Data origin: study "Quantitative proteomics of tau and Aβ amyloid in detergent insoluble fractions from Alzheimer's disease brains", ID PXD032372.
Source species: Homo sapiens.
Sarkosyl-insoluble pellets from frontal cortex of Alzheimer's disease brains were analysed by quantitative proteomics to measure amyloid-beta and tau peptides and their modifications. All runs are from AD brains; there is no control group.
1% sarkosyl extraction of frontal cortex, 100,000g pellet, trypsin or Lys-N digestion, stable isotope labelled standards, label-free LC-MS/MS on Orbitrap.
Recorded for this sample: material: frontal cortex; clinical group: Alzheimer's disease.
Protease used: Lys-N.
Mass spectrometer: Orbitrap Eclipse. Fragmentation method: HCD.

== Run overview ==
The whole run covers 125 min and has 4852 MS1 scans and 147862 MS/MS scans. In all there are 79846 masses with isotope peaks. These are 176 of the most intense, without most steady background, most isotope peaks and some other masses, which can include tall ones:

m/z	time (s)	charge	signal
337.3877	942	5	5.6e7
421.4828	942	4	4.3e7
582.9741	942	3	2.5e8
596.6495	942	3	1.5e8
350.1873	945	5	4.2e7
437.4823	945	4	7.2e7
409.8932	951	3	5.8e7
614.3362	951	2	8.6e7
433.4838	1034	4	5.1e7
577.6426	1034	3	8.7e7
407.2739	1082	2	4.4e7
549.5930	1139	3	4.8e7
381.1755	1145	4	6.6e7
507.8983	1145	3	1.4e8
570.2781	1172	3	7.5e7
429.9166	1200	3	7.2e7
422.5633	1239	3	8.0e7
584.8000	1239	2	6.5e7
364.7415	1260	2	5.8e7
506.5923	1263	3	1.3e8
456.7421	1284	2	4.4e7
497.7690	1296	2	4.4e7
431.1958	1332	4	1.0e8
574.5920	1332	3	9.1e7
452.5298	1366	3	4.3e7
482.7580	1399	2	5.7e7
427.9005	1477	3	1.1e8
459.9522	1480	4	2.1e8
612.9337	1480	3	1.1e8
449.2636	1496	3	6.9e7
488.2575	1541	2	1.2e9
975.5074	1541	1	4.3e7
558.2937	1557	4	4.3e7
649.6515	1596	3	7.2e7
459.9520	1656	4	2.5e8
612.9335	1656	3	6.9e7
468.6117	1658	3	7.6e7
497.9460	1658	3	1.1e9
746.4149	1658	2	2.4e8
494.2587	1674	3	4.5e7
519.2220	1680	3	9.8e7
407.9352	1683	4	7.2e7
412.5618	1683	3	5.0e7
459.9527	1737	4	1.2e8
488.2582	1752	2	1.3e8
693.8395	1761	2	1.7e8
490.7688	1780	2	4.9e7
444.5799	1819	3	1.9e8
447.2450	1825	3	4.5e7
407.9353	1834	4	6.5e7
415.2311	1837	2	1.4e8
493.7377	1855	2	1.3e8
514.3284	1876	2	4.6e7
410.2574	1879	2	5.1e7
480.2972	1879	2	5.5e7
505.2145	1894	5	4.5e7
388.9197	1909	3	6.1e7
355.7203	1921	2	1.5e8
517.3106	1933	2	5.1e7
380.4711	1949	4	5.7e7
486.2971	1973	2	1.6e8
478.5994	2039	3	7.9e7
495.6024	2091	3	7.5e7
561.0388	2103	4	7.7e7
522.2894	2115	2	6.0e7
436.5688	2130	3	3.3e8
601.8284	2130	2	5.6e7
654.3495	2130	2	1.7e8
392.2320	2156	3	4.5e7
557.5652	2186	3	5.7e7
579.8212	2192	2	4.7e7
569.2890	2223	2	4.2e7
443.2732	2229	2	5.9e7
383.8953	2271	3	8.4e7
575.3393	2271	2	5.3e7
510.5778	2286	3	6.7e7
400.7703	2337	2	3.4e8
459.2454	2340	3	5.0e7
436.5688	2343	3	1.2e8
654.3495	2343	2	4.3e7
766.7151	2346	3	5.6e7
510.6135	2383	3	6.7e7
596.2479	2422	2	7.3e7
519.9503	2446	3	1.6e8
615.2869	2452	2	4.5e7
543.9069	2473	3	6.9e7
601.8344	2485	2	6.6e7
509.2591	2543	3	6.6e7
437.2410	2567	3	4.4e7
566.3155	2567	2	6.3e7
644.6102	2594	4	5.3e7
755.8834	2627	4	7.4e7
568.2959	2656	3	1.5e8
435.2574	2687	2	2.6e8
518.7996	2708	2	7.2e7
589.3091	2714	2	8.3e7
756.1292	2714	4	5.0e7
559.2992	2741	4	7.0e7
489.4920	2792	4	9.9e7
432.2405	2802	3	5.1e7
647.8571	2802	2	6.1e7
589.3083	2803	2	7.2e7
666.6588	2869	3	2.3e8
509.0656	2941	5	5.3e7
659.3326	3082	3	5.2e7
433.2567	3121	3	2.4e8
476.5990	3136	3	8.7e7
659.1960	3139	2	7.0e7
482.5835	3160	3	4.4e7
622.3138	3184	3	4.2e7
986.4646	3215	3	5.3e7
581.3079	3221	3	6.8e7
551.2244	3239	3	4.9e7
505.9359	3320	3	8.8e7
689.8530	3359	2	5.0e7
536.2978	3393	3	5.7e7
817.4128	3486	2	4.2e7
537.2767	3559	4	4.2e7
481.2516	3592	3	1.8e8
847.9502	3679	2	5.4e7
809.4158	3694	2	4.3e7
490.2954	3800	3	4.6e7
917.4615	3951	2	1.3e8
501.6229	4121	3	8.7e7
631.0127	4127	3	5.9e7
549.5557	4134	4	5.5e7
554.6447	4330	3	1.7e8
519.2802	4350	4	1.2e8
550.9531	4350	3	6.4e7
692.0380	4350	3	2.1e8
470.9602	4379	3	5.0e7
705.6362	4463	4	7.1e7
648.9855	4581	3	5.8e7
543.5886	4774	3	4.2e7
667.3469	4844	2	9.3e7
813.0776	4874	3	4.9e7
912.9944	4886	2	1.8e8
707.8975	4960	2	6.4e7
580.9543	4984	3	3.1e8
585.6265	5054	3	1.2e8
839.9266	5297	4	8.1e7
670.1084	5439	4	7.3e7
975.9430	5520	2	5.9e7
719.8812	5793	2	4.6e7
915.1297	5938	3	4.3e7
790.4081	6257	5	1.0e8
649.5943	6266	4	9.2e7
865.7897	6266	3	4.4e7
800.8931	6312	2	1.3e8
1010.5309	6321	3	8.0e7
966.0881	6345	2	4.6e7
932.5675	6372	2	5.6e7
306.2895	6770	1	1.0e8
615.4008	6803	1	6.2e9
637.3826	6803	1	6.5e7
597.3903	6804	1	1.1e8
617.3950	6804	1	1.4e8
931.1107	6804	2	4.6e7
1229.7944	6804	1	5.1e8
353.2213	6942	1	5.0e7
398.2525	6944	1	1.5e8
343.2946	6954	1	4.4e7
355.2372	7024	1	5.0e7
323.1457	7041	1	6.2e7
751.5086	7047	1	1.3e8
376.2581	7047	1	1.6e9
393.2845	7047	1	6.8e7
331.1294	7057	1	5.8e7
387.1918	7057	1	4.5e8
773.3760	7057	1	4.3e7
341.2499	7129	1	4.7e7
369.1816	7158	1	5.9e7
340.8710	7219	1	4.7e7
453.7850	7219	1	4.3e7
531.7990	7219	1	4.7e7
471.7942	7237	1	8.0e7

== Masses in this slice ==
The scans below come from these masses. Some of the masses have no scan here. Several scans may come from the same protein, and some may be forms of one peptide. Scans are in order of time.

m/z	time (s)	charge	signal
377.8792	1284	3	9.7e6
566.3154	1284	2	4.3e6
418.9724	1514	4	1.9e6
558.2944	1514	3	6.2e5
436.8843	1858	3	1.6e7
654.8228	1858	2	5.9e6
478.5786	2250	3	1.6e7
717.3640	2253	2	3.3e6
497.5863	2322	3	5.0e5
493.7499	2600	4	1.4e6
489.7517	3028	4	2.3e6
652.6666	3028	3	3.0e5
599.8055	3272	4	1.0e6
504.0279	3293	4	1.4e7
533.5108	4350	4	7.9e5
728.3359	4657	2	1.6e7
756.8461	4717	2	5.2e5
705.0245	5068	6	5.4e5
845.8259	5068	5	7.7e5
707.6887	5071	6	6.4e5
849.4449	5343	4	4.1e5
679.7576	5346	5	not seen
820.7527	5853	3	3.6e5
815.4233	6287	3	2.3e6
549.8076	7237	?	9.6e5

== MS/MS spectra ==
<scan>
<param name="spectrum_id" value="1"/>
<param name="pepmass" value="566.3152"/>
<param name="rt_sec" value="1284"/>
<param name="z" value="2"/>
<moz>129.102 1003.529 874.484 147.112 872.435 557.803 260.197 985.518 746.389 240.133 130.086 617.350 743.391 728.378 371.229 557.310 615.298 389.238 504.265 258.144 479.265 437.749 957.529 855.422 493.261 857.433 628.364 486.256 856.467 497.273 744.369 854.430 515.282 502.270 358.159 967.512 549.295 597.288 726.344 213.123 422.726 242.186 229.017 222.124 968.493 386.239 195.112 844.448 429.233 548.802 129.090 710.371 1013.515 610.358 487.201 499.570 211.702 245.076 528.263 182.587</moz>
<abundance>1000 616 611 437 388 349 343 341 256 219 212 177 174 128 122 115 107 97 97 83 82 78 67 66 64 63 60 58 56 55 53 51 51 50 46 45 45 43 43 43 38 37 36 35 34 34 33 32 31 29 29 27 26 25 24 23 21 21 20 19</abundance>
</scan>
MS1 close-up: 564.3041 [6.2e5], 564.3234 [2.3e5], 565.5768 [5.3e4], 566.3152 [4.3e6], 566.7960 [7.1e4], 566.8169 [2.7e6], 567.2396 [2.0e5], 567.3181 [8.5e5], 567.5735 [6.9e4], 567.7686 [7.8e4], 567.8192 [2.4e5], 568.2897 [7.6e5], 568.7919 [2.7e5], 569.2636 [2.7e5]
Peak labels: 147.112 [y1 +K]; 260.197 [y2 +L]; 389.238 [y3 +E]; 504.265 [y4 +D]; 617.350 [y5 +L]; 746.389 [y6 +E]; 874.484 [y7 +K]; 437.749 [y7^2+]; 1003.529 [y8 +E]; 502.270 [y8^2+]; 258.144 [b2 +KE]; 386.239 [b3 +K]; 515.282 [b4 +E]; 628.364 [b5 +L]; 743.391 [b6 +D]; 872.435 [b7 +E]; 985.518 [b8 +L]; 493.261 [b8^2+]; 129.102 [y1-H2O]; 130.086 [y1-NH3]; 242.186 [y2-H2O]; 371.229 [y3-H2O]; 486.256 [y4-H2O]; 728.378 [y6-H2O]; 856.467 [y7-H2O]; 429.233 [y7-NH3^2+]; 240.133 [b2-H2O]; 497.273 [b4-H2O]; 610.358 [b5-H2O]; 854.430 [b7-H2O]; 967.512 [b8-H2O]; 968.493 [b8-NH3]; 557.310 [precursor-H2O^2+]; 557.803 [precursor-NH3^2+]; 245.076 [int. DE]; 358.159 [int. ELD]; 487.201 [int. ELDE]
Leading candidate: KEKELDELK, very strong, 99%
Source protein: Sodium/potassium-transporting ATPase subunit alpha-2 (ATP1A2, P50993)

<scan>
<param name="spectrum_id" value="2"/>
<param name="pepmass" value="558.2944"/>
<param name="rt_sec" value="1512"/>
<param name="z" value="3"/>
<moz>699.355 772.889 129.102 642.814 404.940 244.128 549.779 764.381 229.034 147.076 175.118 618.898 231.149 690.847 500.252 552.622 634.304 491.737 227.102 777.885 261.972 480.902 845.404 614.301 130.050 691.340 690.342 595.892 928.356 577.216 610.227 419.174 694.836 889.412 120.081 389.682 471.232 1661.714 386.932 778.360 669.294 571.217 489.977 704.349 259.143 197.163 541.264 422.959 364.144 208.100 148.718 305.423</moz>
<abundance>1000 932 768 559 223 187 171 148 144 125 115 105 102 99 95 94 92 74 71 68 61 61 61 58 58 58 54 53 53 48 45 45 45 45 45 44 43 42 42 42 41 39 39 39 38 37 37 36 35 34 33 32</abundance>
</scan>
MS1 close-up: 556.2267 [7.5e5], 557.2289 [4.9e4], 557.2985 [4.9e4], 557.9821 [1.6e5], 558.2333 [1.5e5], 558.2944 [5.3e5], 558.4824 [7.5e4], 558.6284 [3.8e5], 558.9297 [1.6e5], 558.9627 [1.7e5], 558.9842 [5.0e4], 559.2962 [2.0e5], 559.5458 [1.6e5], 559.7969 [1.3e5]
Peak labels: 175.118 [y1 +R]; 500.252 [y8^2+]; 549.779 [y9^2+ +V]; 614.301 [y10^2+ +E]; 642.814 [y11^2+ +G]; 699.355 [y12^2+ +L]; 772.889 [y13^2+ +F]; 845.404 [y7-NH3]; 491.737 [y8-NH3^2+]; 541.264 [y9-NH3^2+]; 634.304 [y11-NH3^2+]; 690.342 [y12-H2O^2+]; 690.847 [y12-NH3^2+]; 764.381 [y13-NH3^2+]; 259.143 [b2-NH3]; 552.622 [precursor-NH3^3+]; 120.081 [F immonium]
Leading candidate: KFLGEVHC[Carbamidomethyl]GTNVRR, very strong, 99%
Source protein: Protein-arginine deiminase type-2 (PADI2, Q9Y2J8)

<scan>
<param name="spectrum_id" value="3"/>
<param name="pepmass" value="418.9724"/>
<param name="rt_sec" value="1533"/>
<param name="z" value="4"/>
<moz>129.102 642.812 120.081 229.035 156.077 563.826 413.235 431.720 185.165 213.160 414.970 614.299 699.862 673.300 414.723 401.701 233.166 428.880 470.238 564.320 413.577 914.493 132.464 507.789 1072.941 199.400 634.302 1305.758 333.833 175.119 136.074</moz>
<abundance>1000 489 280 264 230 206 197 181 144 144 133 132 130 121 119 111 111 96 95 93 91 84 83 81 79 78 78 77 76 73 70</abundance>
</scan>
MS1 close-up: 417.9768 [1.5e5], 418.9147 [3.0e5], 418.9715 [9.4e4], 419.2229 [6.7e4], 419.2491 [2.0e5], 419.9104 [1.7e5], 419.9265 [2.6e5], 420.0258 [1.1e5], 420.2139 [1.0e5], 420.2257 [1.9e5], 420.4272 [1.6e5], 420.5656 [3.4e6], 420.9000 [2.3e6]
Same neutral mass as scan 2, in a different charge state and at about the same time. Shared peaks include scan 2's y1, y10^2+ and y11^2+.
Peak labels: 175.119 [y1 +R]; 431.720 [y7^2+]; 333.833 [y8^3+ +H]; 614.299 [y10^2+ +EV]; 642.812 [y11^2+ +G]; 428.880 [y11^3+]; 634.302 [y11-NH3^2+]; 414.723 [precursor-NH3^4+]; 120.081 [F immonium]; 414.970 [precursor-NH3^4+ iso1]
Leading candidate: KFLGEVHC[Carbamidomethyl]GTNVRR, strong, 90%
Source protein: Protein-arginine deiminase type-2 (PADI2, Q9Y2J8)

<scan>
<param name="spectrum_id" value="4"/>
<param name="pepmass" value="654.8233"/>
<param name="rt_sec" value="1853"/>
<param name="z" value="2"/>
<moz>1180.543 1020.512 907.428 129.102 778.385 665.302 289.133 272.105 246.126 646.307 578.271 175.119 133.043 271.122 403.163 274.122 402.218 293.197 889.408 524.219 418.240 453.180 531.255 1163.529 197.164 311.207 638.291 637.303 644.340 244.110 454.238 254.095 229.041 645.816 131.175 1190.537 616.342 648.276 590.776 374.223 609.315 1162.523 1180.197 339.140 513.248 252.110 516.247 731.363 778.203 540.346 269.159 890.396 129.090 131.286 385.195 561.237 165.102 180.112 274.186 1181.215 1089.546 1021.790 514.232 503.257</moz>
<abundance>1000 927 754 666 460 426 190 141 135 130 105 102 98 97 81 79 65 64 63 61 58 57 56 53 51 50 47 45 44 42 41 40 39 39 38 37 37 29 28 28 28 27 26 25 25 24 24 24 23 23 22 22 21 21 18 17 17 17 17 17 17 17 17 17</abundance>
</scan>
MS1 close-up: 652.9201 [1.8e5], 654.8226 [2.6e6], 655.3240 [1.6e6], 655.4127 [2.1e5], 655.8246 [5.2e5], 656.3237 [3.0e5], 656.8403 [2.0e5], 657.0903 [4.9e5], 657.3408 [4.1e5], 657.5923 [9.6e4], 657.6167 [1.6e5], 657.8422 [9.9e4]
Peak labels: 175.119 [y1 +R]; 274.186 [y2 +V]; 418.240 [y4 +GS]; 578.271 [y5 +C[Carbamidomethyl]]; 665.302 [y6 +S]; 778.385 [y7 +L]; 907.428 [y8 +E]; 1020.512 [y9 +I]; 1180.543 [y10 +C[Carbamidomethyl]]; 590.776 [y10^2+]; 289.133 [b2 +KC[Carbamidomethyl]]; 402.218 [b3 +I]; 531.255 [b4 +E]; 644.340 [b5 +L]; 561.237 [y5-NH3]; 648.276 [y6-NH3]; 889.408 [y8-H2O]; 890.396 [y8-NH3]; 1162.523 [y10-H2O]; 271.122 [b2-H2O]; 272.105 [b2-NH3]; 513.248 [b4-H2O]; 514.232 [b4-NH3]; 374.223 [a3]; 645.816 [precursor-H2O^2+]; 646.307 [precursor-NH3^2+]; 246.126 [int. C[Carbamidomethyl]I-CO]; 274.122 [int. C[Carbamidomethyl]I]; 403.163 [int. C[Carbamidomethyl]IE]; 516.247 [int. C[Carbamidomethyl]IEL]; 133.043 [C(cam) immonium]
Leading candidate: KC[Carbamidomethyl]IELSC[Carbamidomethyl]GSVR, very strong, 99%
Source protein: Sodium/potassium-transporting ATPase subunit alpha-2 (ATP1A2, P50993)

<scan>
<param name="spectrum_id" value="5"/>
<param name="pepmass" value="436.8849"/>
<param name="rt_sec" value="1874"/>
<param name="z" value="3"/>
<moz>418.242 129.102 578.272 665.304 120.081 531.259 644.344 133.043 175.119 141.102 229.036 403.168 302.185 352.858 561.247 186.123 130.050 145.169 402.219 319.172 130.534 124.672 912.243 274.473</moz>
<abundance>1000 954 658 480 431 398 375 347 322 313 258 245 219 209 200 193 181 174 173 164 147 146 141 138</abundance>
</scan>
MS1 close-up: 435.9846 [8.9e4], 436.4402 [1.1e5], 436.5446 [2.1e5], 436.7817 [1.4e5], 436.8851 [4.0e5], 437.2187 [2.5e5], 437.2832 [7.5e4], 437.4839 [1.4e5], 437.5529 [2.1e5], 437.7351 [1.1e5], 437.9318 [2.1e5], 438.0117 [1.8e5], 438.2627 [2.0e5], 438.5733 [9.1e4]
Same neutral mass as scan 4, at another charge and at about the same time. Recurring here: that scan's b3, b4, b5, y1, y4, y5 and y6.
Peak labels: 175.119 [y1 +R]; 418.242 [y4 +GSV]; 578.272 [y5 +C[Carbamidomethyl]]; 665.304 [y6 +S]; 402.219 [b3 +KC[Carbamidomethyl]I]; 531.259 [b4 +E]; 644.344 [b5 +L]; 561.247 [y5-NH3]; 403.168 [int. C[Carbamidomethyl]IE]; 133.043 [C(cam) immonium]
Leading candidate: KC[Carbamidomethyl]IELSC[Carbamidomethyl]GSVR, very strong, 99%
Source protein: Sodium/potassium-transporting ATPase subunit alpha-2 (ATP1A2, P50993)

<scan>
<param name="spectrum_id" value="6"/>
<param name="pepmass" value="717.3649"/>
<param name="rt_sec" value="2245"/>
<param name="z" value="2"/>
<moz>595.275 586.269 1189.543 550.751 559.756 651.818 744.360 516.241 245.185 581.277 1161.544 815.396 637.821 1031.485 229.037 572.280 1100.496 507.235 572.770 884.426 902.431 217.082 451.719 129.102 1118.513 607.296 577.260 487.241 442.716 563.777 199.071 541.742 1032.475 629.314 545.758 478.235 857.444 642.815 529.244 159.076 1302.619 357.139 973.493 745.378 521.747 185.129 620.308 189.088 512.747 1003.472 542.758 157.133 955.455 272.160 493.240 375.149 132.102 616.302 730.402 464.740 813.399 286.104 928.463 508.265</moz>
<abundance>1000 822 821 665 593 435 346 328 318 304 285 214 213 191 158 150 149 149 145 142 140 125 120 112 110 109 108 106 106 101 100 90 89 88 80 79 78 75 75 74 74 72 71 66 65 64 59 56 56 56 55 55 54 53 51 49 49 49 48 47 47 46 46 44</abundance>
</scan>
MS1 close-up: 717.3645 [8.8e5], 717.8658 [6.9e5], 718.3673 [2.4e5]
Peak labels: 132.102 [y1 +L]; 245.185 [y2 +L]; 744.360 [b7]; 815.396 [b8 +A]; 902.431 [b9 +S]; 451.719 [b9^2+]; 1031.485 [b10 +E]; 516.241 [b10^2+]; 1118.513 [b11 +S]; 559.756 [b11^2+]; 1189.543 [b12 +A]; 595.275 [b12^2+]; 1302.619 [b13 +L]; 651.818 [b13^2+]; 884.426 [b9-H2O]; 442.716 [b9-H2O^2+]; 507.235 [b10-H2O^2+]; 1100.496 [b11-H2O]; 550.751 [b11-H2O^2+]; 586.269 [b12-H2O^2+]; 642.815 [b13-H2O^2+]; 1003.472 [a10]; 1161.544 [a12]; 157.133 [int. AL-CO]; 159.076 [int. AS]; 185.129 [int. AL]; 189.088 [int. DT-CO]; 199.071 [int. DT-H2O]; 217.082 [int. DT]; 272.160 [int. SAL]; 375.149 [int. ASES]
Leading candidate: KRDTAGDASESALL, very strong, 99%
Source protein: Sodium/potassium-transporting ATPase subunit alpha-2 (ATP1A2, P50993)

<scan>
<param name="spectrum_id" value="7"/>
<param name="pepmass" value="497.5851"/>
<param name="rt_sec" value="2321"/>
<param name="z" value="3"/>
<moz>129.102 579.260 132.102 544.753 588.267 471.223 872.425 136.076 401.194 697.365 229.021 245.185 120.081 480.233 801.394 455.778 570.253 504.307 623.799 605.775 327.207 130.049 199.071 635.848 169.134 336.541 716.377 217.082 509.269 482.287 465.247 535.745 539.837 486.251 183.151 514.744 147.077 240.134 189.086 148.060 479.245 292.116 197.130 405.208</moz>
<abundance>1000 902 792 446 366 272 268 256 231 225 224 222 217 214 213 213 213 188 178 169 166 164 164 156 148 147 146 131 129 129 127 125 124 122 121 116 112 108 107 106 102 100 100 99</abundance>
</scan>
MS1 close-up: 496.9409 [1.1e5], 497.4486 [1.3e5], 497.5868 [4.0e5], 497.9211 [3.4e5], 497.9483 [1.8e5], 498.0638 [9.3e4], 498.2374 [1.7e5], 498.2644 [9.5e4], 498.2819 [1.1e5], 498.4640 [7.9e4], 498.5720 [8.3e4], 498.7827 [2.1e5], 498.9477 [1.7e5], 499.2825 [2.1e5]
Peak labels: 132.102 [y1 +L]; 245.185 [y2 +L]; 801.394 [b7]; 401.194 [b7^2+]; 872.425 [b8 +A]; 480.233 [b9^2+ +S]; 544.753 [b10^2+ +E]; 588.267 [b11^2+ +S]; 471.223 [b9-H2O^2+]; 535.745 [b10-H2O^2+]; 579.260 [b11-H2O^2+]; 189.086 [int. DT-CO]; 199.071 [int. DT-H2O]; 217.082 [int. DT]
Leading candidate: KRDTAGD[Carbamidomethyl]ASESALL, very weak, 35%; alternatively KRD[Carbamidomethyl]TAGDASESALL, very weak, 30%; alternatively something else, very weak, 35%
The site of the modification is ambiguous.
Source protein: Sodium/potassium-transporting ATPase subunit alpha-2 (ATP1A2, P50993), if the peptide is right

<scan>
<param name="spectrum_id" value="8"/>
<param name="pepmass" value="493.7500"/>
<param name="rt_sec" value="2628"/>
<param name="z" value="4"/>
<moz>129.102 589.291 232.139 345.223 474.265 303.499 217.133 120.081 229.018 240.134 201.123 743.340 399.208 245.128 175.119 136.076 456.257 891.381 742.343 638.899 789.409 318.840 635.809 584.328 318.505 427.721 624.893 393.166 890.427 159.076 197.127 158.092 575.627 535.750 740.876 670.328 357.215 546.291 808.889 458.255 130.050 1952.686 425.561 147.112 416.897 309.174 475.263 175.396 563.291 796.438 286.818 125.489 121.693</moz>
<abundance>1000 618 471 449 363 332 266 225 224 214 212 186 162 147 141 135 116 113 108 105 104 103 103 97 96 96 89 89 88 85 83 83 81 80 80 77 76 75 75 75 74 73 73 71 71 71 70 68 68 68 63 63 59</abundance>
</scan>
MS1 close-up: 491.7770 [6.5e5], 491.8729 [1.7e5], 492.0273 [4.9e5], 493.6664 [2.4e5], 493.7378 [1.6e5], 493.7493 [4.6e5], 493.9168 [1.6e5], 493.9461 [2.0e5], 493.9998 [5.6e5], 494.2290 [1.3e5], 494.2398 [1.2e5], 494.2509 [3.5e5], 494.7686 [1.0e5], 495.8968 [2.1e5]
Peak labels: 175.119 [y1 +R]; 232.139 [y2 +G]; 345.223 [y3 +L]; 474.265 [y4 +E]; 589.291 [y5 +D]; 789.409 [y7 +SL]; 584.328 [y10^2+ +HKL]; 357.215 [b3 +KEV]; 535.750 [b9^2+]; 635.809 [b11^2+ +LS]; 158.092 [y1-NH3]; 456.257 [y4-H2O]; 240.134 [b2-H2O]; 890.427 [b16-H2O^2+]
Leading candidate: KEVAM[Oxidation]DDHKLSLDELGR, very strong, 99%
Source protein: Sodium/potassium-transporting ATPase subunit alpha-2 (ATP1A2, P50993)

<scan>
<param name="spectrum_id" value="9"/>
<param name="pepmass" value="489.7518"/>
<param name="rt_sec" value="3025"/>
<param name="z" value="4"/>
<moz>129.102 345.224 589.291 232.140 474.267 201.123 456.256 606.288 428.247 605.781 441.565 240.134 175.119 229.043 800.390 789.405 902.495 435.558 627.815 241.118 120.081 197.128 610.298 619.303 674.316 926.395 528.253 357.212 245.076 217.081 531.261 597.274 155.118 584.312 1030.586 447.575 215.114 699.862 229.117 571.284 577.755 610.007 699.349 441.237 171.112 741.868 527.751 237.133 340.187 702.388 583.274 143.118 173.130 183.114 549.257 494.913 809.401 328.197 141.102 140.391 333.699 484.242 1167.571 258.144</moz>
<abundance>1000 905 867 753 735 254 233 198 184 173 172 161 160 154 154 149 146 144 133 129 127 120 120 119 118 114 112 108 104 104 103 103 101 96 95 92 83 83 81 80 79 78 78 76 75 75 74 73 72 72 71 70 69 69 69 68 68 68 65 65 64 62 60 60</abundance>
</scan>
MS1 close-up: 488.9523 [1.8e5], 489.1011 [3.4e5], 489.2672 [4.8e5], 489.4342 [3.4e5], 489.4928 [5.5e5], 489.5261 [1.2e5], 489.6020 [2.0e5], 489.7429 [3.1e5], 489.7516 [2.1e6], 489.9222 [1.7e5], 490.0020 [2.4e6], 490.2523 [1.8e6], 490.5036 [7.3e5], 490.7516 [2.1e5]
Compared with scan 8, this peptide measures about 15.99 Da lighter. Shared peaks include scan 8's b3, y1, y2, y3, y4, y5 and y7. Moved by the same mass, divided by the ion's charge: scan 8's b9^2+ to 527.751, b11^2+ to 627.815.
Peak labels: 175.119 [y1 +R]; 232.140 [y2 +G]; 345.224 [y3 +L]; 474.267 [y4 +E]; 589.291 [y5 +D]; 789.405 [y7 +SL]; 902.495 [y8 +L]; 1030.586 [y9 +K]; 699.349 [y12^2+ +DDH]; 800.390 [y14^2+ +AM]; 258.144 [b2 +KE]; 357.212 [b3 +V]; 428.247 [b4 +A]; 674.316 [b6 +MD]; 926.395 [b8 +DH]; 527.751 [b9^2+ +K]; 1167.571 [b10 +L]; 627.815 [b11^2+ +S]; 741.868 [b13^2+ +LD]; 494.913 [b13^3+]; 215.114 [y2-NH3]; 328.197 [y3-NH3]; 456.256 [y4-H2O]; 571.284 [y5-H2O]; 240.134 [b2-H2O]; 241.118 [b2-NH3]; 340.187 [b3-NH3]; 619.303 [b11-NH3^2+]; 143.118 [int. VA-CO]; 171.112 [int. VA]; 173.130 [int. LS-CO]; 183.114 [int. LS-H2O]; 201.123 [int. LS]; 217.081 [int. DE-CO]; 229.117 [int. EV]; 245.076 [int. DE]
Leading candidate: KEVAMDDHKLSLDELGR, very strong, 99%
Source protein: Sodium/potassium-transporting ATPase subunit alpha-2 (ATP1A2, P50993)

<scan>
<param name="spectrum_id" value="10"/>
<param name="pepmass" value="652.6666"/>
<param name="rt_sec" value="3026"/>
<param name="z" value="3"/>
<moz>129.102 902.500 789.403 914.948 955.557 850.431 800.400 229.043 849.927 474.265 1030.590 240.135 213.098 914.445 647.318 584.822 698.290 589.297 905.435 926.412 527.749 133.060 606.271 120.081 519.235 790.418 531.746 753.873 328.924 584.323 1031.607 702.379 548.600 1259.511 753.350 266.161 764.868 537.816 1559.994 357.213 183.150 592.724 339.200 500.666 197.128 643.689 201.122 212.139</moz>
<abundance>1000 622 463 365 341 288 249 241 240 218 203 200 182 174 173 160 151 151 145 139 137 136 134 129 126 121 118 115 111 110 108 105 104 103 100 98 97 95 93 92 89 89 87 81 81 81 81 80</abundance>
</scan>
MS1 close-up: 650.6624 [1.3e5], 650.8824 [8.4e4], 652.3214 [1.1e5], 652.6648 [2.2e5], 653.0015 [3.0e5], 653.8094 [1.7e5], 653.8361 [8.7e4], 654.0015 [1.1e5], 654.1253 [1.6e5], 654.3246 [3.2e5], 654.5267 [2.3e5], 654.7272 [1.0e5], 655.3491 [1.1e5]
The same neutral mass as scan 9, in a different charge state and at about the same time. Shared peaks include scan 9's b8, b9^2+, y4, y5, y7, y8, y9 and y14^2+.
Peak labels: 474.265 [y4]; 589.297 [y5 +D]; 702.379 [y6 +L]; 789.403 [y7 +S]; 902.500 [y8 +L]; 1030.590 [y9 +K]; 584.323 [y10^2+ +H]; 764.868 [y13^2+ +MDD]; 800.400 [y14^2+ +A]; 849.927 [y15^2+ +V]; 914.445 [y16^2+ +E]; 357.213 [b3 +KEV]; 926.412 [b8]; 527.749 [b9^2+ +K]; 905.435 [y16-H2O^2+]; 240.135 [b2-H2O]; 339.200 [b3-H2O]; 519.235 [b9-NH3^2+]; 201.122 [int. LS]; 266.161 [int. HK]; 850.431 [y15^2+ iso1]; 914.948 [y16^2+ iso1]
Leading candidate: KEVAMDDHKLSLDELGR, very strong, 99%
Source protein: Sodium/potassium-transporting ATPase subunit alpha-2 (ATP1A2, P50993)

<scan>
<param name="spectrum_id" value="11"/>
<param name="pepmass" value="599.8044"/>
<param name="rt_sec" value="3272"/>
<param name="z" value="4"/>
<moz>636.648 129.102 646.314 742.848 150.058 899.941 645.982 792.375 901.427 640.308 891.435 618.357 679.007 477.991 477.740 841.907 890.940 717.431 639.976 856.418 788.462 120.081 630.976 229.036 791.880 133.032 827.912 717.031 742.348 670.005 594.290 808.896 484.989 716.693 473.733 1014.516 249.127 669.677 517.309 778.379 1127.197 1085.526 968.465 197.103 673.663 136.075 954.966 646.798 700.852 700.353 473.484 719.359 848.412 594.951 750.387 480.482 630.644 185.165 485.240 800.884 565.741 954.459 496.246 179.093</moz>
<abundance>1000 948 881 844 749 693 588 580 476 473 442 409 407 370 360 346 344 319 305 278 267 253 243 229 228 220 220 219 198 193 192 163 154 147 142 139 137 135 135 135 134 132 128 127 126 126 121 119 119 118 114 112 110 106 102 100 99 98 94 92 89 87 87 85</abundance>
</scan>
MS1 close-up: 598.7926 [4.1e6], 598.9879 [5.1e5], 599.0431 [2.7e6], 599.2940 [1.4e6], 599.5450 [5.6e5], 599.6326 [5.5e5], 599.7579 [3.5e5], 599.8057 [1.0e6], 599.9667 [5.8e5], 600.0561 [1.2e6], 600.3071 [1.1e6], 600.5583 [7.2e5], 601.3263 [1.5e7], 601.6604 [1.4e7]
Peak labels: 150.058 [y1 +M]; 249.127 [y2 +V]; 700.353 [b11^2+]; 496.246 [b12^3+ +S]; 856.418 [b14^2+ +PQ]; 899.941 [b15^2+ +S]; 968.465 [b16^2+ +H]; 645.982 [b16^3+]; 679.007 [b17^3+ +V]; 716.693 [b18^3+ +L]; 890.940 [b15-H2O^2+]; 891.435 [b15-NH3^2+]; 136.075 [Y immonium]; 646.314 [b16^3+ iso1]; 700.852 [b11^2+ iso1]; 717.031 [b18^3+ iso1]
Leading candidate: KYQLSIHEREDSPQSHVLVM, strong, 90%
Source protein: Sodium/potassium-transporting ATPase subunit alpha-2 (ATP1A2, P50993)

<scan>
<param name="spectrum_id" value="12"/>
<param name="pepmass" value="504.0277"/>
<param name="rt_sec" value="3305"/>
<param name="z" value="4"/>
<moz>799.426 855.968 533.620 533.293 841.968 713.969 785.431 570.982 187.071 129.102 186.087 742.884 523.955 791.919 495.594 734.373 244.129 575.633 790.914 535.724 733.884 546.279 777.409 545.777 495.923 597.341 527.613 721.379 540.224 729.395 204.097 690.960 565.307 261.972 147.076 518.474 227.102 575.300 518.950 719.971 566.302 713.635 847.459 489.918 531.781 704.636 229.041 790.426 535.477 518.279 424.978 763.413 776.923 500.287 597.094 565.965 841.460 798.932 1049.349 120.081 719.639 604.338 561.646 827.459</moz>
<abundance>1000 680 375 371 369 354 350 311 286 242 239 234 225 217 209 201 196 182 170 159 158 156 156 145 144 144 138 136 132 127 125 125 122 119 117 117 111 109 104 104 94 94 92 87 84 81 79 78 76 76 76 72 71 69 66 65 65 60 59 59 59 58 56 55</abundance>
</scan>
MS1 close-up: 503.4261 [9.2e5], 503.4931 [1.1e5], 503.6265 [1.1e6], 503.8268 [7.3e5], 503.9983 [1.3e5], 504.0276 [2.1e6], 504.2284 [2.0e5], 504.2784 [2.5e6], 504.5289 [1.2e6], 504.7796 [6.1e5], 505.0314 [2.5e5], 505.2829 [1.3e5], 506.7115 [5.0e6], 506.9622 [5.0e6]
Peak labels: 204.097 [y2 +QG]; 742.884 [b13^2+]; 495.594 [b13^3+]; 799.426 [b14^2+ +I]; 533.293 [b14^3+]; 855.968 [b15^2+ +L]; 570.982 [b15^3+]; 186.087 [y2-H2O]; 187.071 [y2-NH3]; 120.081 [b3-H2O^2+]; 733.884 [b13-H2O^2+]; 734.373 [b13-NH3^2+]; 790.426 [b14-H2O^2+]; 790.914 [b14-NH3^2+]; 847.459 [b15-NH3^2+]
Leading candidate: KGAPERILDRC[Carbamidomethyl]STILVQG, weak, 60%; alternatively something else, weak, 40%
Source protein: Sodium/potassium-transporting ATPase subunit alpha-2 (ATP1A2, P50993), if the peptide is right

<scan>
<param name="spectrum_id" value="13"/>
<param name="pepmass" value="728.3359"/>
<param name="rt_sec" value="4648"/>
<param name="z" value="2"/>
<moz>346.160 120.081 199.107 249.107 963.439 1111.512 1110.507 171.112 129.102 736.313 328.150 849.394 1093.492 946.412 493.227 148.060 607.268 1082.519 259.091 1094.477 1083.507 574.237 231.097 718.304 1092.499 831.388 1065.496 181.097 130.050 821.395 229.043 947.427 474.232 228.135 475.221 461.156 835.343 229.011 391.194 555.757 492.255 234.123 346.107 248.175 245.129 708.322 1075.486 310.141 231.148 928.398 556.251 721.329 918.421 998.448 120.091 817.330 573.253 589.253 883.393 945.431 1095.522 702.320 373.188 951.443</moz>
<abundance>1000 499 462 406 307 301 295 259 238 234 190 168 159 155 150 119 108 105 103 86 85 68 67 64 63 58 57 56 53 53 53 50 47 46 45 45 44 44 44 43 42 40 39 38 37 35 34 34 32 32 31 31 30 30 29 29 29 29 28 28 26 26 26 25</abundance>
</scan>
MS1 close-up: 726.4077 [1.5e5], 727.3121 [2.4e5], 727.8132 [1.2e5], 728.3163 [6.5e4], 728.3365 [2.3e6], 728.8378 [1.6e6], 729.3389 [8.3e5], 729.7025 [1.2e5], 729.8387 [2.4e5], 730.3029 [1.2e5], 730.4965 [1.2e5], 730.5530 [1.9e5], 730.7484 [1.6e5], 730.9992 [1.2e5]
Peak labels: 148.060 [y1 +E]; 249.107 [y2 +T]; 346.160 [y3 +P]; 493.227 [y4 +F]; 391.194 [b3 +KFD]; 607.268 [b5 +TD]; 736.313 [b6 +E]; 849.394 [b7 +L]; 963.439 [b8 +N]; 1110.507 [b9 +F]; 555.757 [b9^2+]; 130.050 [y1-H2O]; 231.097 [y2-H2O]; 328.150 [y3-H2O]; 373.188 [b3-H2O]; 474.232 [b4-H2O]; 475.221 [b4-NH3]; 589.253 [b5-H2O]; 718.304 [b6-H2O]; 831.388 [b7-H2O]; 945.431 [b8-H2O]; 946.412 [b8-NH3]; 1092.499 [b9-H2O]; 1093.492 [b9-NH3]; 248.175 [a2]; 708.322 [a6]; 1082.519 [a9]; 171.112 [int. PT-CO]; 181.097 [int. PT-H2O]; 199.107 [int. PT]; 228.135 [int. LN]; 245.129 [int. FP]; 120.081 [F immonium]; 1111.512 [b9 iso1]
Leading candidate: KFDTDELNFPTE, very strong, 99%
Source protein: Sodium/potassium-transporting ATPase subunit alpha-2 (ATP1A2, P50993)

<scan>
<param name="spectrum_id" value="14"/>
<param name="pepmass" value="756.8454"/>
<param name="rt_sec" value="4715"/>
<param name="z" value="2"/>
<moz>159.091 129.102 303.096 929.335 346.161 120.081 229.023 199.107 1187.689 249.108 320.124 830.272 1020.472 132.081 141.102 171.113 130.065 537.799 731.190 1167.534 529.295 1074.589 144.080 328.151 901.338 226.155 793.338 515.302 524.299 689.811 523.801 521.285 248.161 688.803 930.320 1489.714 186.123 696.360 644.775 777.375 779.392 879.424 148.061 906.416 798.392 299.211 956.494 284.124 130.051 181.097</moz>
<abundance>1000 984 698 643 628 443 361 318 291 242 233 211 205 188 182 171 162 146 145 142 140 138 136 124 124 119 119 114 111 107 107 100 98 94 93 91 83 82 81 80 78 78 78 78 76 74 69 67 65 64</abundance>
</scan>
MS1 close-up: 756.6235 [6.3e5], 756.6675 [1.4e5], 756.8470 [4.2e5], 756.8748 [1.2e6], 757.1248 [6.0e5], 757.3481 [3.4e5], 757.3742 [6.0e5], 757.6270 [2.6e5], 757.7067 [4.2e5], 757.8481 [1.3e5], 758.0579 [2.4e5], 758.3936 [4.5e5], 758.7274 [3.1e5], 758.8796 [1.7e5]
Peak labels: 148.061 [y1 +E]; 249.108 [y2 +T]; 346.161 [y3 +P]; 793.338 [b6]; 906.416 [b7 +L]; 1020.472 [b8 +N]; 1167.534 [b9 +F]; 130.051 [y1-H2O]; 328.151 [y3-H2O]; 120.081 [F immonium]
Leading candidate: KFDTD[Carbamidomethyl]ELNFPTE, very weak, 25%; alternatively KFD[Carbamidomethyl]TDELNFPTE, very weak, 25%; alternatively [Carbamidomethyl]-KFDTDELNFPTE, very weak, 15%; alternatively K[Carbamidomethyl]FDTDELNFPTE, very weak, 5%; alternatively something else, very weak, 30%
The site of the modification is ambiguous.
Source protein: Sodium/potassium-transporting ATPase subunit alpha-2 (ATP1A2, P50993), if the peptide is right

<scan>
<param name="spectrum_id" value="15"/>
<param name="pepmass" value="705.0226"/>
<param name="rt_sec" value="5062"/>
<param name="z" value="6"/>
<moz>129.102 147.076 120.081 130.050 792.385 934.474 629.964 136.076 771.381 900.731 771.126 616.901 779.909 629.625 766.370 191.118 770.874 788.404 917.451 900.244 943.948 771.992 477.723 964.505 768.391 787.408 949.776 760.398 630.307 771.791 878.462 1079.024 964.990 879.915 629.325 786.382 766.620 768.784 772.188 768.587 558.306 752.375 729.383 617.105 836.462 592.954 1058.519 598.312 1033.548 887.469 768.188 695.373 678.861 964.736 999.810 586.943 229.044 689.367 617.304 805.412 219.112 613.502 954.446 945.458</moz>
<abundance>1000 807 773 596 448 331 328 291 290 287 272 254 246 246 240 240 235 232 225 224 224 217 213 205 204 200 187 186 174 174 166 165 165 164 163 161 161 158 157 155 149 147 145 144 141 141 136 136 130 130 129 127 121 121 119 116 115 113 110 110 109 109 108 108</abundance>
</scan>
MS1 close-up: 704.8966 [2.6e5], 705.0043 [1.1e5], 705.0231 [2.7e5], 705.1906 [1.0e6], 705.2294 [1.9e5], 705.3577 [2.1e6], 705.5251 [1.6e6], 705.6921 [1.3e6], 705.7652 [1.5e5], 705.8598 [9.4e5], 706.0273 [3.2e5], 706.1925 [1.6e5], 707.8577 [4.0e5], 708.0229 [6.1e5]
Peak labels: 147.076 [y1 +Q]; 787.408 [y7]; 934.474 [y8 +F]; 1033.548 [y9 +V]; 878.462 [y15^2+]; 558.306 [b5]; 695.373 [b6 +H]; 752.375 [b7 +G]; 954.446 [b9 +SD]; 477.723 [b9^2+]; 598.312 [b11^2+ +LK]; 879.915 [b16^2+]; 586.943 [b16^3+]; 943.948 [b17^2+ +Q]; 629.625 [b17^3+]; 786.382 [b21^3+]; 130.050 [y1-NH3]; 917.451 [y8-NH3]; 629.325 [y11-H2O^2+]; 805.412 [y14-H2O^2+]; 120.081 [F immonium]; 629.964 [b17^3+ iso1]
Leading candidate: KAC[Carbamidomethyl]VVHGSDLKDMTSEQLDEILKNHTEIVFARTSPQQ, strong, 90%
Source protein: Sodium/potassium-transporting ATPase subunit alpha-2 (ATP1A2, P50993)

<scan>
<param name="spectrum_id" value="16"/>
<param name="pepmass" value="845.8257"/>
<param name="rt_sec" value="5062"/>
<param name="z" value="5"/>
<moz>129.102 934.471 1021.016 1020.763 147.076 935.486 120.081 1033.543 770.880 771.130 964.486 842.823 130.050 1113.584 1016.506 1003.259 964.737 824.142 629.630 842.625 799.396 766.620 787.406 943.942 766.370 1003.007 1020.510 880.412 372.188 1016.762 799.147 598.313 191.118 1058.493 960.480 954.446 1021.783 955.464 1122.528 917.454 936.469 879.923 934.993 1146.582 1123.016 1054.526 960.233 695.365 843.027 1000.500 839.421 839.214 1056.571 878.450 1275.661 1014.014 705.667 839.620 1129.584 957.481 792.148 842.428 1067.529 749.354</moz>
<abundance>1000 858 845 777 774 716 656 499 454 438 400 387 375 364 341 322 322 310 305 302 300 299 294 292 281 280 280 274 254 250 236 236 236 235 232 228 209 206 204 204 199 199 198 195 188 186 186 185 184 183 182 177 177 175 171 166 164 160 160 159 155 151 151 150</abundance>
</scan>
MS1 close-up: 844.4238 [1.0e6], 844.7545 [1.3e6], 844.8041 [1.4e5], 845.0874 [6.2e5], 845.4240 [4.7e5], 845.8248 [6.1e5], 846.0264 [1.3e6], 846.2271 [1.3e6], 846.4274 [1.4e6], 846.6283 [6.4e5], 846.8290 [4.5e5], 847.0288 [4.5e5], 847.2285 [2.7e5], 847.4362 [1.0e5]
Same neutral mass as scan 15, at another charge and at about the same time. The peaks in common include scan 15's b11^2+, b17^2+, b17^3+, y1, y7, y8, y9 and y15^2+.
Peak labels: 147.076 [y1 +Q]; 372.188 [y3 +PQ]; 787.406 [y7]; 934.471 [y8 +F]; 1033.543 [y9 +V]; 1275.661 [y11 +EI]; 878.450 [y15^2+]; 934.993 [y16^2+ +L]; 1113.584 [y19^2+ +DEI]; 695.365 [b6]; 839.421 [b8 +GS]; 954.446 [b9 +D]; 1067.529 [b10 +L]; 598.313 [b11^2+ +K]; 943.942 [b17^2+]; 629.630 [b17^3+]; 705.667 [b19^3+ +LD]; 1122.528 [b20^2+ +E]; 130.050 [y1-NH3]; 917.454 [y8-NH3]; 1016.506 [y9-NH3]; 842.428 [precursor-NH3^5+]; 120.081 [F immonium]; 842.625 [precursor-NH3^5+ iso1]; 842.823 [precursor-NH3^5+ iso2]; 843.027 [precursor-NH3^5+ iso3]
Leading candidate: KAC[Carbamidomethyl]VVHGSDLKDMTSEQLDEILKNHTEIVFARTSPQQ, very strong, 99%
Source protein: Sodium/potassium-transporting ATPase subunit alpha-2 (ATP1A2, P50993)

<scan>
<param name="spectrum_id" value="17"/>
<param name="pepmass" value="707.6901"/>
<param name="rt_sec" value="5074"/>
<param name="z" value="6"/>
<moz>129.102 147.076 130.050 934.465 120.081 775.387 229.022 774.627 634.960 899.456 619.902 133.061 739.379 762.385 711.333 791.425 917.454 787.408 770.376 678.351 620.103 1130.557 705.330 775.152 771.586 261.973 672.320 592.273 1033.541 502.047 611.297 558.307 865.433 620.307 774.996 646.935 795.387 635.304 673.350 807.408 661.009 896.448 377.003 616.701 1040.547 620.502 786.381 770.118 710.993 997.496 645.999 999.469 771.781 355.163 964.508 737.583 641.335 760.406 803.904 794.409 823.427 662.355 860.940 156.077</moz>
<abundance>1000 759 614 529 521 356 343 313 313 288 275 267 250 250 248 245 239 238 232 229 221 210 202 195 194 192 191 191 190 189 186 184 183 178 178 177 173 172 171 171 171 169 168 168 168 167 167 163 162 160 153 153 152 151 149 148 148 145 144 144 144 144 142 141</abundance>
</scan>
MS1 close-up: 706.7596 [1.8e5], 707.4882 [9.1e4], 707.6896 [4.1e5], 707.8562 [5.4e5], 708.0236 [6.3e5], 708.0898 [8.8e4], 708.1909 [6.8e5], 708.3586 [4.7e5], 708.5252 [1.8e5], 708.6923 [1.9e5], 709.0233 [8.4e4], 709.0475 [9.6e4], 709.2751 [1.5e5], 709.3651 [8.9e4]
Against scan 16, this peptide measures about 16.00 Da heavier. Shared peaks include that scan's y1, y7, y8 and y9. Moved by the same mass, divided by the ion's charge: scan 16's b17^3+ to 634.960, b19^3+ to 710.993.
Peak labels: 147.076 [y1 +Q]; 787.408 [y7]; 934.465 [y8 +F]; 1033.541 [y9 +V]; 558.307 [b5]; 592.273 [b16^3+]; 634.960 [b17^3+ +Q]; 710.993 [b19^3+ +LD]; 130.050 [y1-NH3]; 355.163 [y3-NH3]; 770.376 [y7-NH3]; 917.454 [y8-NH3]; 999.469 [b18-H2O^2+]; 120.081 [F immonium]; 711.333 [b19^3+ iso1]
Leading candidate: KAC[Carbamidomethyl]VVHGSDLKDM[Oxidation]TSEQLDEILKNHTEIVFARTSPQQ, weak, 60%; alternatively something else, weak, 40%
Source protein: Sodium/potassium-transporting ATPase subunit alpha-2 (ATP1A2, P50993), if the peptide is right

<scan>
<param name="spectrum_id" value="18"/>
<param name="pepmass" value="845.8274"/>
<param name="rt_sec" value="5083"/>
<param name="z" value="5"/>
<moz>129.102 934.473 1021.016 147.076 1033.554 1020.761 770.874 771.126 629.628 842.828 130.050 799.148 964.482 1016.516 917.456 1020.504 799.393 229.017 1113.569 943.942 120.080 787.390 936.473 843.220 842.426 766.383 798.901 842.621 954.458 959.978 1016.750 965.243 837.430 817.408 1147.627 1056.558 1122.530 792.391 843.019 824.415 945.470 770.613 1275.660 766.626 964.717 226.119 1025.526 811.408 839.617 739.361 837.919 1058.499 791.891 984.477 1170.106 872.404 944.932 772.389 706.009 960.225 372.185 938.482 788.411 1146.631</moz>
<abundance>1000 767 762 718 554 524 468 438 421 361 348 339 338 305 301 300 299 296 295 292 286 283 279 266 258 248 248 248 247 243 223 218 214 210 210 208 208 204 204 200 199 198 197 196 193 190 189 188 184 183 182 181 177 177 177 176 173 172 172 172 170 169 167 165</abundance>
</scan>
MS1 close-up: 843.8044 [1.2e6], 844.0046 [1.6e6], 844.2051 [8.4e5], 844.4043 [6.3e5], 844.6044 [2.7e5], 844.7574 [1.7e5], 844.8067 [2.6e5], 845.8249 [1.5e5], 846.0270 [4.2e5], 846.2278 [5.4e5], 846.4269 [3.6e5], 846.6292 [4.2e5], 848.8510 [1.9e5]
The same precursor as scan 16 and at about the same time. Recurring here: that scan's b17^3+, b20^2+, y1, y3, y8, y9, y11 and y19^2+.
Peak labels: 147.076 [y1 +Q]; 372.185 [y3 +PQ]; 934.473 [y8]; 1033.554 [y9 +V]; 1146.631 [y10 +I]; 1275.660 [y11 +E]; 1113.569 [y19^2+]; 1170.106 [y20^2+ +L]; 954.458 [b9]; 943.942 [b17^2+]; 629.628 [b17^3+]; 1122.530 [b20^2+ +LDE]; 130.050 [y1-NH3]; 917.456 [y8-NH3]; 1016.516 [y9-NH3]; 842.426 [precursor-NH3^5+]; 120.080 [F immonium]; 842.621 [precursor-NH3^5+ iso1]; 842.828 [precursor-NH3^5+ iso2]; 1147.627 [y10 iso1]
Leading candidate: KAC[Carbamidomethyl]VVHGSDLKDMTSEQLDEILKNHTEIVFARTSPQQ, strong, 90%
Source protein: Sodium/potassium-transporting ATPase subunit alpha-2 (ATP1A2, P50993)

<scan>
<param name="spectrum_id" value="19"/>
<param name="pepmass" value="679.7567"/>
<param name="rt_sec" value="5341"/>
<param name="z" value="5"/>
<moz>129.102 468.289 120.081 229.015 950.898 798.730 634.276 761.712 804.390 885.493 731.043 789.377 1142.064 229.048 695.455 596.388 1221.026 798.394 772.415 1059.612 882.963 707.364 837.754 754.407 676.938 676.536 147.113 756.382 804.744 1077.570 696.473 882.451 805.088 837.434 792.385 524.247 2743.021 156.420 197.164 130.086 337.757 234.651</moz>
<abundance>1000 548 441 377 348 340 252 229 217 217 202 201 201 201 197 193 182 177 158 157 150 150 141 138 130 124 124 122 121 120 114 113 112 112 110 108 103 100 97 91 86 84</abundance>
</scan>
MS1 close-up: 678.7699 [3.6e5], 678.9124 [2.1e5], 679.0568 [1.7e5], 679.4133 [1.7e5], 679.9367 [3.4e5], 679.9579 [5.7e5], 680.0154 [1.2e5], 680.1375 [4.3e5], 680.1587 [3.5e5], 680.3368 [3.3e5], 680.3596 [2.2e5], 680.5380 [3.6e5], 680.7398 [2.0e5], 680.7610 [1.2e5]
Peak labels: 147.113 [y1 +K]; 882.451 [y13^2+]; 1077.570 [y16^2+ +NLY]; 1142.064 [y17^2+ +E]; 761.712 [y17^3+]; 804.390 [y18^3+ +Q]; 837.434 [y19^3+ +V]; 772.415 [b7]; 885.493 [b8 +L]; 129.102 [y1-H2O]; 130.086 [y1-NH3]; 754.407 [b7-H2O]; 120.081 [F immonium]
Leading candidate: KILSNESLVQENLYFQRC[Carbamidomethyl]LDWNRDILK, strong, 90%
Source protein: Protein-arginine deiminase type-2 (PADI2, Q9Y2J8)

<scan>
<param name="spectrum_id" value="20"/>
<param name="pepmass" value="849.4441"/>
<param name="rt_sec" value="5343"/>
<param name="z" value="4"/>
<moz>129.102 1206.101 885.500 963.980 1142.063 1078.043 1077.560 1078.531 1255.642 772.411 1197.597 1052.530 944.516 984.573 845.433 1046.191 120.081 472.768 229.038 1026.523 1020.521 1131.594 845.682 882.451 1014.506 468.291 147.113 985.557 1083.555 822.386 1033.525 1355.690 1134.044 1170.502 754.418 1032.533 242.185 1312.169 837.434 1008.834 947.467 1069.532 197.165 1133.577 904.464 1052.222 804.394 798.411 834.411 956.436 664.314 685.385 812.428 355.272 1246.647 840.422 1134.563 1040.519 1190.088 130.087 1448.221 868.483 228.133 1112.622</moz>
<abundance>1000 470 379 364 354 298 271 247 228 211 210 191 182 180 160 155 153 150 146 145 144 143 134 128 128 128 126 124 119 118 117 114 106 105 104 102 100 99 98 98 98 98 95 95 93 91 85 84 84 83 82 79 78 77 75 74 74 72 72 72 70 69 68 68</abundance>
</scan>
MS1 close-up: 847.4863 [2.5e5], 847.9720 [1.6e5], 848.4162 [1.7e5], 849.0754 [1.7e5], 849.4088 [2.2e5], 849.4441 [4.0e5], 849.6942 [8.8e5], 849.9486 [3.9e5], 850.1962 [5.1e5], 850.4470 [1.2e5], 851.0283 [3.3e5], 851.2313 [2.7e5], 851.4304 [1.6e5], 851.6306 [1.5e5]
The same neutral mass as scan 19, at another charge and at about the same time. Shared peaks include that scan's b7, b8, y1, y13^2+, y16^2+, y17^2+, y18^3+ and y19^3+.
Peak labels: 147.113 [y1 +K]; 944.516 [y7]; 472.768 [y7^2+]; 882.451 [y13^2+]; 963.980 [y14^2+ +Y]; 1020.521 [y15^2+ +L]; 1077.560 [y16^2+ +N]; 1142.063 [y17^2+ +E]; 1206.101 [y18^2+ +Q]; 804.394 [y18^3+]; 1255.642 [y19^2+ +V]; 837.434 [y19^3+]; 1312.169 [y20^2+ +L]; 242.185 [b2 +KI]; 355.272 [b3 +L]; 685.385 [b6 +SNE]; 772.411 [b7 +S]; 885.500 [b8 +L]; 984.573 [b9 +V]; 1112.622 [b10 +Q]; 1355.690 [b12 +EN]; 1083.555 [b26^3+]; 129.102 [y1-H2O]; 130.087 [y1-NH3]; 1133.577 [y17-NH3^2+]; 1197.597 [y18-NH3^2+]; 1246.647 [y19-H2O^2+]; 754.418 [b7-H2O]; 868.483 [b8-NH3]; 228.133 [int. VQ]; 120.081 [F immonium]
Leading candidate: KILSNESLVQENLYFQRC[Carbamidomethyl]LDWNRDILK, very strong, 99%
Source protein: Protein-arginine deiminase type-2 (PADI2, Q9Y2J8)

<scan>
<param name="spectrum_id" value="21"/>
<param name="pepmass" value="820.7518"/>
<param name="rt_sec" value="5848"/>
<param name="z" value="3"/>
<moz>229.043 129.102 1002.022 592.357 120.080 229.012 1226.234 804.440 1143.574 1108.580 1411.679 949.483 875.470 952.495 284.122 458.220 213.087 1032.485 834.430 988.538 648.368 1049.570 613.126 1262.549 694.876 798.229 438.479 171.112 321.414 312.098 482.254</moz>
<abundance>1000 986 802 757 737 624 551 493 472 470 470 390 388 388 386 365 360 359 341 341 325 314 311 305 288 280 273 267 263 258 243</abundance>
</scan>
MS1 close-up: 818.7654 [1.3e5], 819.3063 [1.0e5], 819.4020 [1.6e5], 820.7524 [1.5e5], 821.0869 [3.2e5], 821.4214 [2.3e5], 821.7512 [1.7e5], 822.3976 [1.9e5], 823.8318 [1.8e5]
Peak labels: 458.220 [y5]; 1049.570 [y11]; 949.483 [b8]; 1411.679 [b12]; 952.495 [b17^2+]; 1002.022 [b18^2+ +V]; 1143.574 [b21^2+ +PDA]; 284.122 [int. PDA]; 592.357 [int. PPRAAV]; 120.080 [F immonium]
Leading candidate: KLC[Carbamidomethyl]FVGLMSM[Oxidation]IDPPRAAVPDAVG, weak, 45%; alternatively KLC[Carbamidomethyl]FVGLM[Oxidation]SMIDPPRAAVPDAVG, very weak, 15%; alternatively something else, weak, 40%
The site of the modification is ambiguous.
Source protein: Sodium/potassium-transporting ATPase subunit alpha-2 (ATP1A2, P50993), if the peptide is right

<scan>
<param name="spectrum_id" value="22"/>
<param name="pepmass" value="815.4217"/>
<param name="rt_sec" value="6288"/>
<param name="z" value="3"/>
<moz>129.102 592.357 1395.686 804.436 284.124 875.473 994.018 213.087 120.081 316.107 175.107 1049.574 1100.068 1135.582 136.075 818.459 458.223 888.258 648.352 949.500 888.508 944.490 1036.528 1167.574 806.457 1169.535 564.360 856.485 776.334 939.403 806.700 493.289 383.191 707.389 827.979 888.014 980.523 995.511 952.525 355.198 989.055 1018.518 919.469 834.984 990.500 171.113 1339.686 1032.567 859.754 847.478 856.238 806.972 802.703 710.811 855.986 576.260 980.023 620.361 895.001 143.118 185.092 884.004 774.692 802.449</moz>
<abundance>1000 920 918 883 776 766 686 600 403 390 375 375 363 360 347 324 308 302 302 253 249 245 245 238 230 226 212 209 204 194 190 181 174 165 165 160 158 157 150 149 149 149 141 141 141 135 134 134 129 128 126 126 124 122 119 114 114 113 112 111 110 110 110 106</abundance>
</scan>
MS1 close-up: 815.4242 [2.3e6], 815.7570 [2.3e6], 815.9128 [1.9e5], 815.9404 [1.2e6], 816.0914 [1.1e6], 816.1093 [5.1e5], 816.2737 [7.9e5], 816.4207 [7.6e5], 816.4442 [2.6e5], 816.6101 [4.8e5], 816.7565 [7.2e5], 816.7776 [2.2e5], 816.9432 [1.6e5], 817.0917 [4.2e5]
Peak labels: 175.107 [y2 +VG]; 458.223 [y5 +PDA]; 952.525 [y10]; 1049.574 [y11 +P]; 648.352 [b5]; 818.459 [b7 +GL]; 949.500 [b8 +M]; 1036.528 [b9 +S]; 1167.574 [b10 +M]; 1395.686 [b12 +ID]; 944.490 [b17^2+]; 994.018 [b18^2+ +V]; 1100.068 [b20^2+ +PD]; 1135.582 [b21^2+ +A]; 1018.518 [b9-H2O]; 620.361 [a5]; 284.124 [int. PDA]; 383.191 [int. AVPD]; 493.289 [int. PPRAA]; 592.357 [int. PPRAAV]; 120.081 [F immonium]
Leading candidate: KLC[Carbamidomethyl]FVGLMSMIDPPRAAVPDAVG, very strong, 99%
Source protein: Sodium/potassium-transporting ATPase subunit alpha-2 (ATP1A2, P50993)

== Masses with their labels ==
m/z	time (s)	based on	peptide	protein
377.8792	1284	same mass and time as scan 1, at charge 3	KEKELDELK	ATP1A2
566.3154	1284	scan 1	KEKELDELK	ATP1A2
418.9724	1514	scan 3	KFLGEVHC[Carbamidomethyl]GTNVRR	PADI2
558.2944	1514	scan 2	KFLGEVHC[Carbamidomethyl]GTNVRR	PADI2
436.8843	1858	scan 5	KC[Carbamidomethyl]IELSC[Carbamidomethyl]GSVR	ATP1A2
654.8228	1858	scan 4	KC[Carbamidomethyl]IELSC[Carbamidomethyl]GSVR	ATP1A2
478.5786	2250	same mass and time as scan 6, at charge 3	KRDTAGDASESALL	ATP1A2
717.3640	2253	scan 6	KRDTAGDASESALL	ATP1A2
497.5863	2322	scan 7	KRDTAGD[Carbamidomethyl]ASESALL (only a guess)	ATP1A2, if the peptide is right
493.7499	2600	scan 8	KEVAM[Oxidation]DDHKLSLDELGR	ATP1A2
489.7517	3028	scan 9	KEVAMDDHKLSLDELGR	ATP1A2
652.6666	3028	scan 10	KEVAMDDHKLSLDELGR	ATP1A2
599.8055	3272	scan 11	KYQLSIHEREDSPQSHVLVM	ATP1A2
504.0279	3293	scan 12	KGAPERILDRC[Carbamidomethyl]STILVQG (uncertain)	ATP1A2, if the peptide is right
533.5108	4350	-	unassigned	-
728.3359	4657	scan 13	KFDTDELNFPTE	ATP1A2
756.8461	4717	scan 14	KFDTD[Carbamidomethyl]ELNFPTE (only a guess)	ATP1A2, if the peptide is right
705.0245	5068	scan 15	KAC[Carbamidomethyl]VVHGSDLKDMTSEQLDEILKNHTEIVFARTSPQQ	ATP1A2
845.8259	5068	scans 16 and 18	KAC[Carbamidomethyl]VVHGSDLKDMTSEQLDEILKNHTEIVFARTSPQQ	ATP1A2
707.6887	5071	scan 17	KAC[Carbamidomethyl]VVHGSDLKDM[Oxidation]TSEQLDEILKNHTEIVFARTSPQQ (uncertain)	ATP1A2, if the peptide is right
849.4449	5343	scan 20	KILSNESLVQENLYFQRC[Carbamidomethyl]LDWNRDILK	PADI2
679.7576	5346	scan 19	KILSNESLVQENLYFQRC[Carbamidomethyl]LDWNRDILK	PADI2
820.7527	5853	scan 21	KLC[Carbamidomethyl]FVGLMSM[Oxidation]IDPPRAAVPDAVG (only a guess)	ATP1A2, if the peptide is right
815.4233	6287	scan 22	KLC[Carbamidomethyl]FVGLMSMIDPPRAAVPDAVG	ATP1A2
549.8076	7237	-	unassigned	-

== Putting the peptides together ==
- Scans 1, 4, 5, 6, 8, 9, 10, 11, 13, 15, 16, 18 and 22: 8 peptides of Sodium/potassium-transporting ATPase subunit alpha-2 (ATP1A2, P50993). These scans cover residues 26-51, 442-466, 485-504, 567-601 and 658-694 of its 1020 residues. Scans 7, 12, 14, 17 and 21 may belong here too.
- Scans 2, 3, 19 and 20: 2 peptides of Protein-arginine deiminase type-2 (PADI2, Q9Y2J8). These scans cover residues 530-556 and 640-653 of its 665 residues.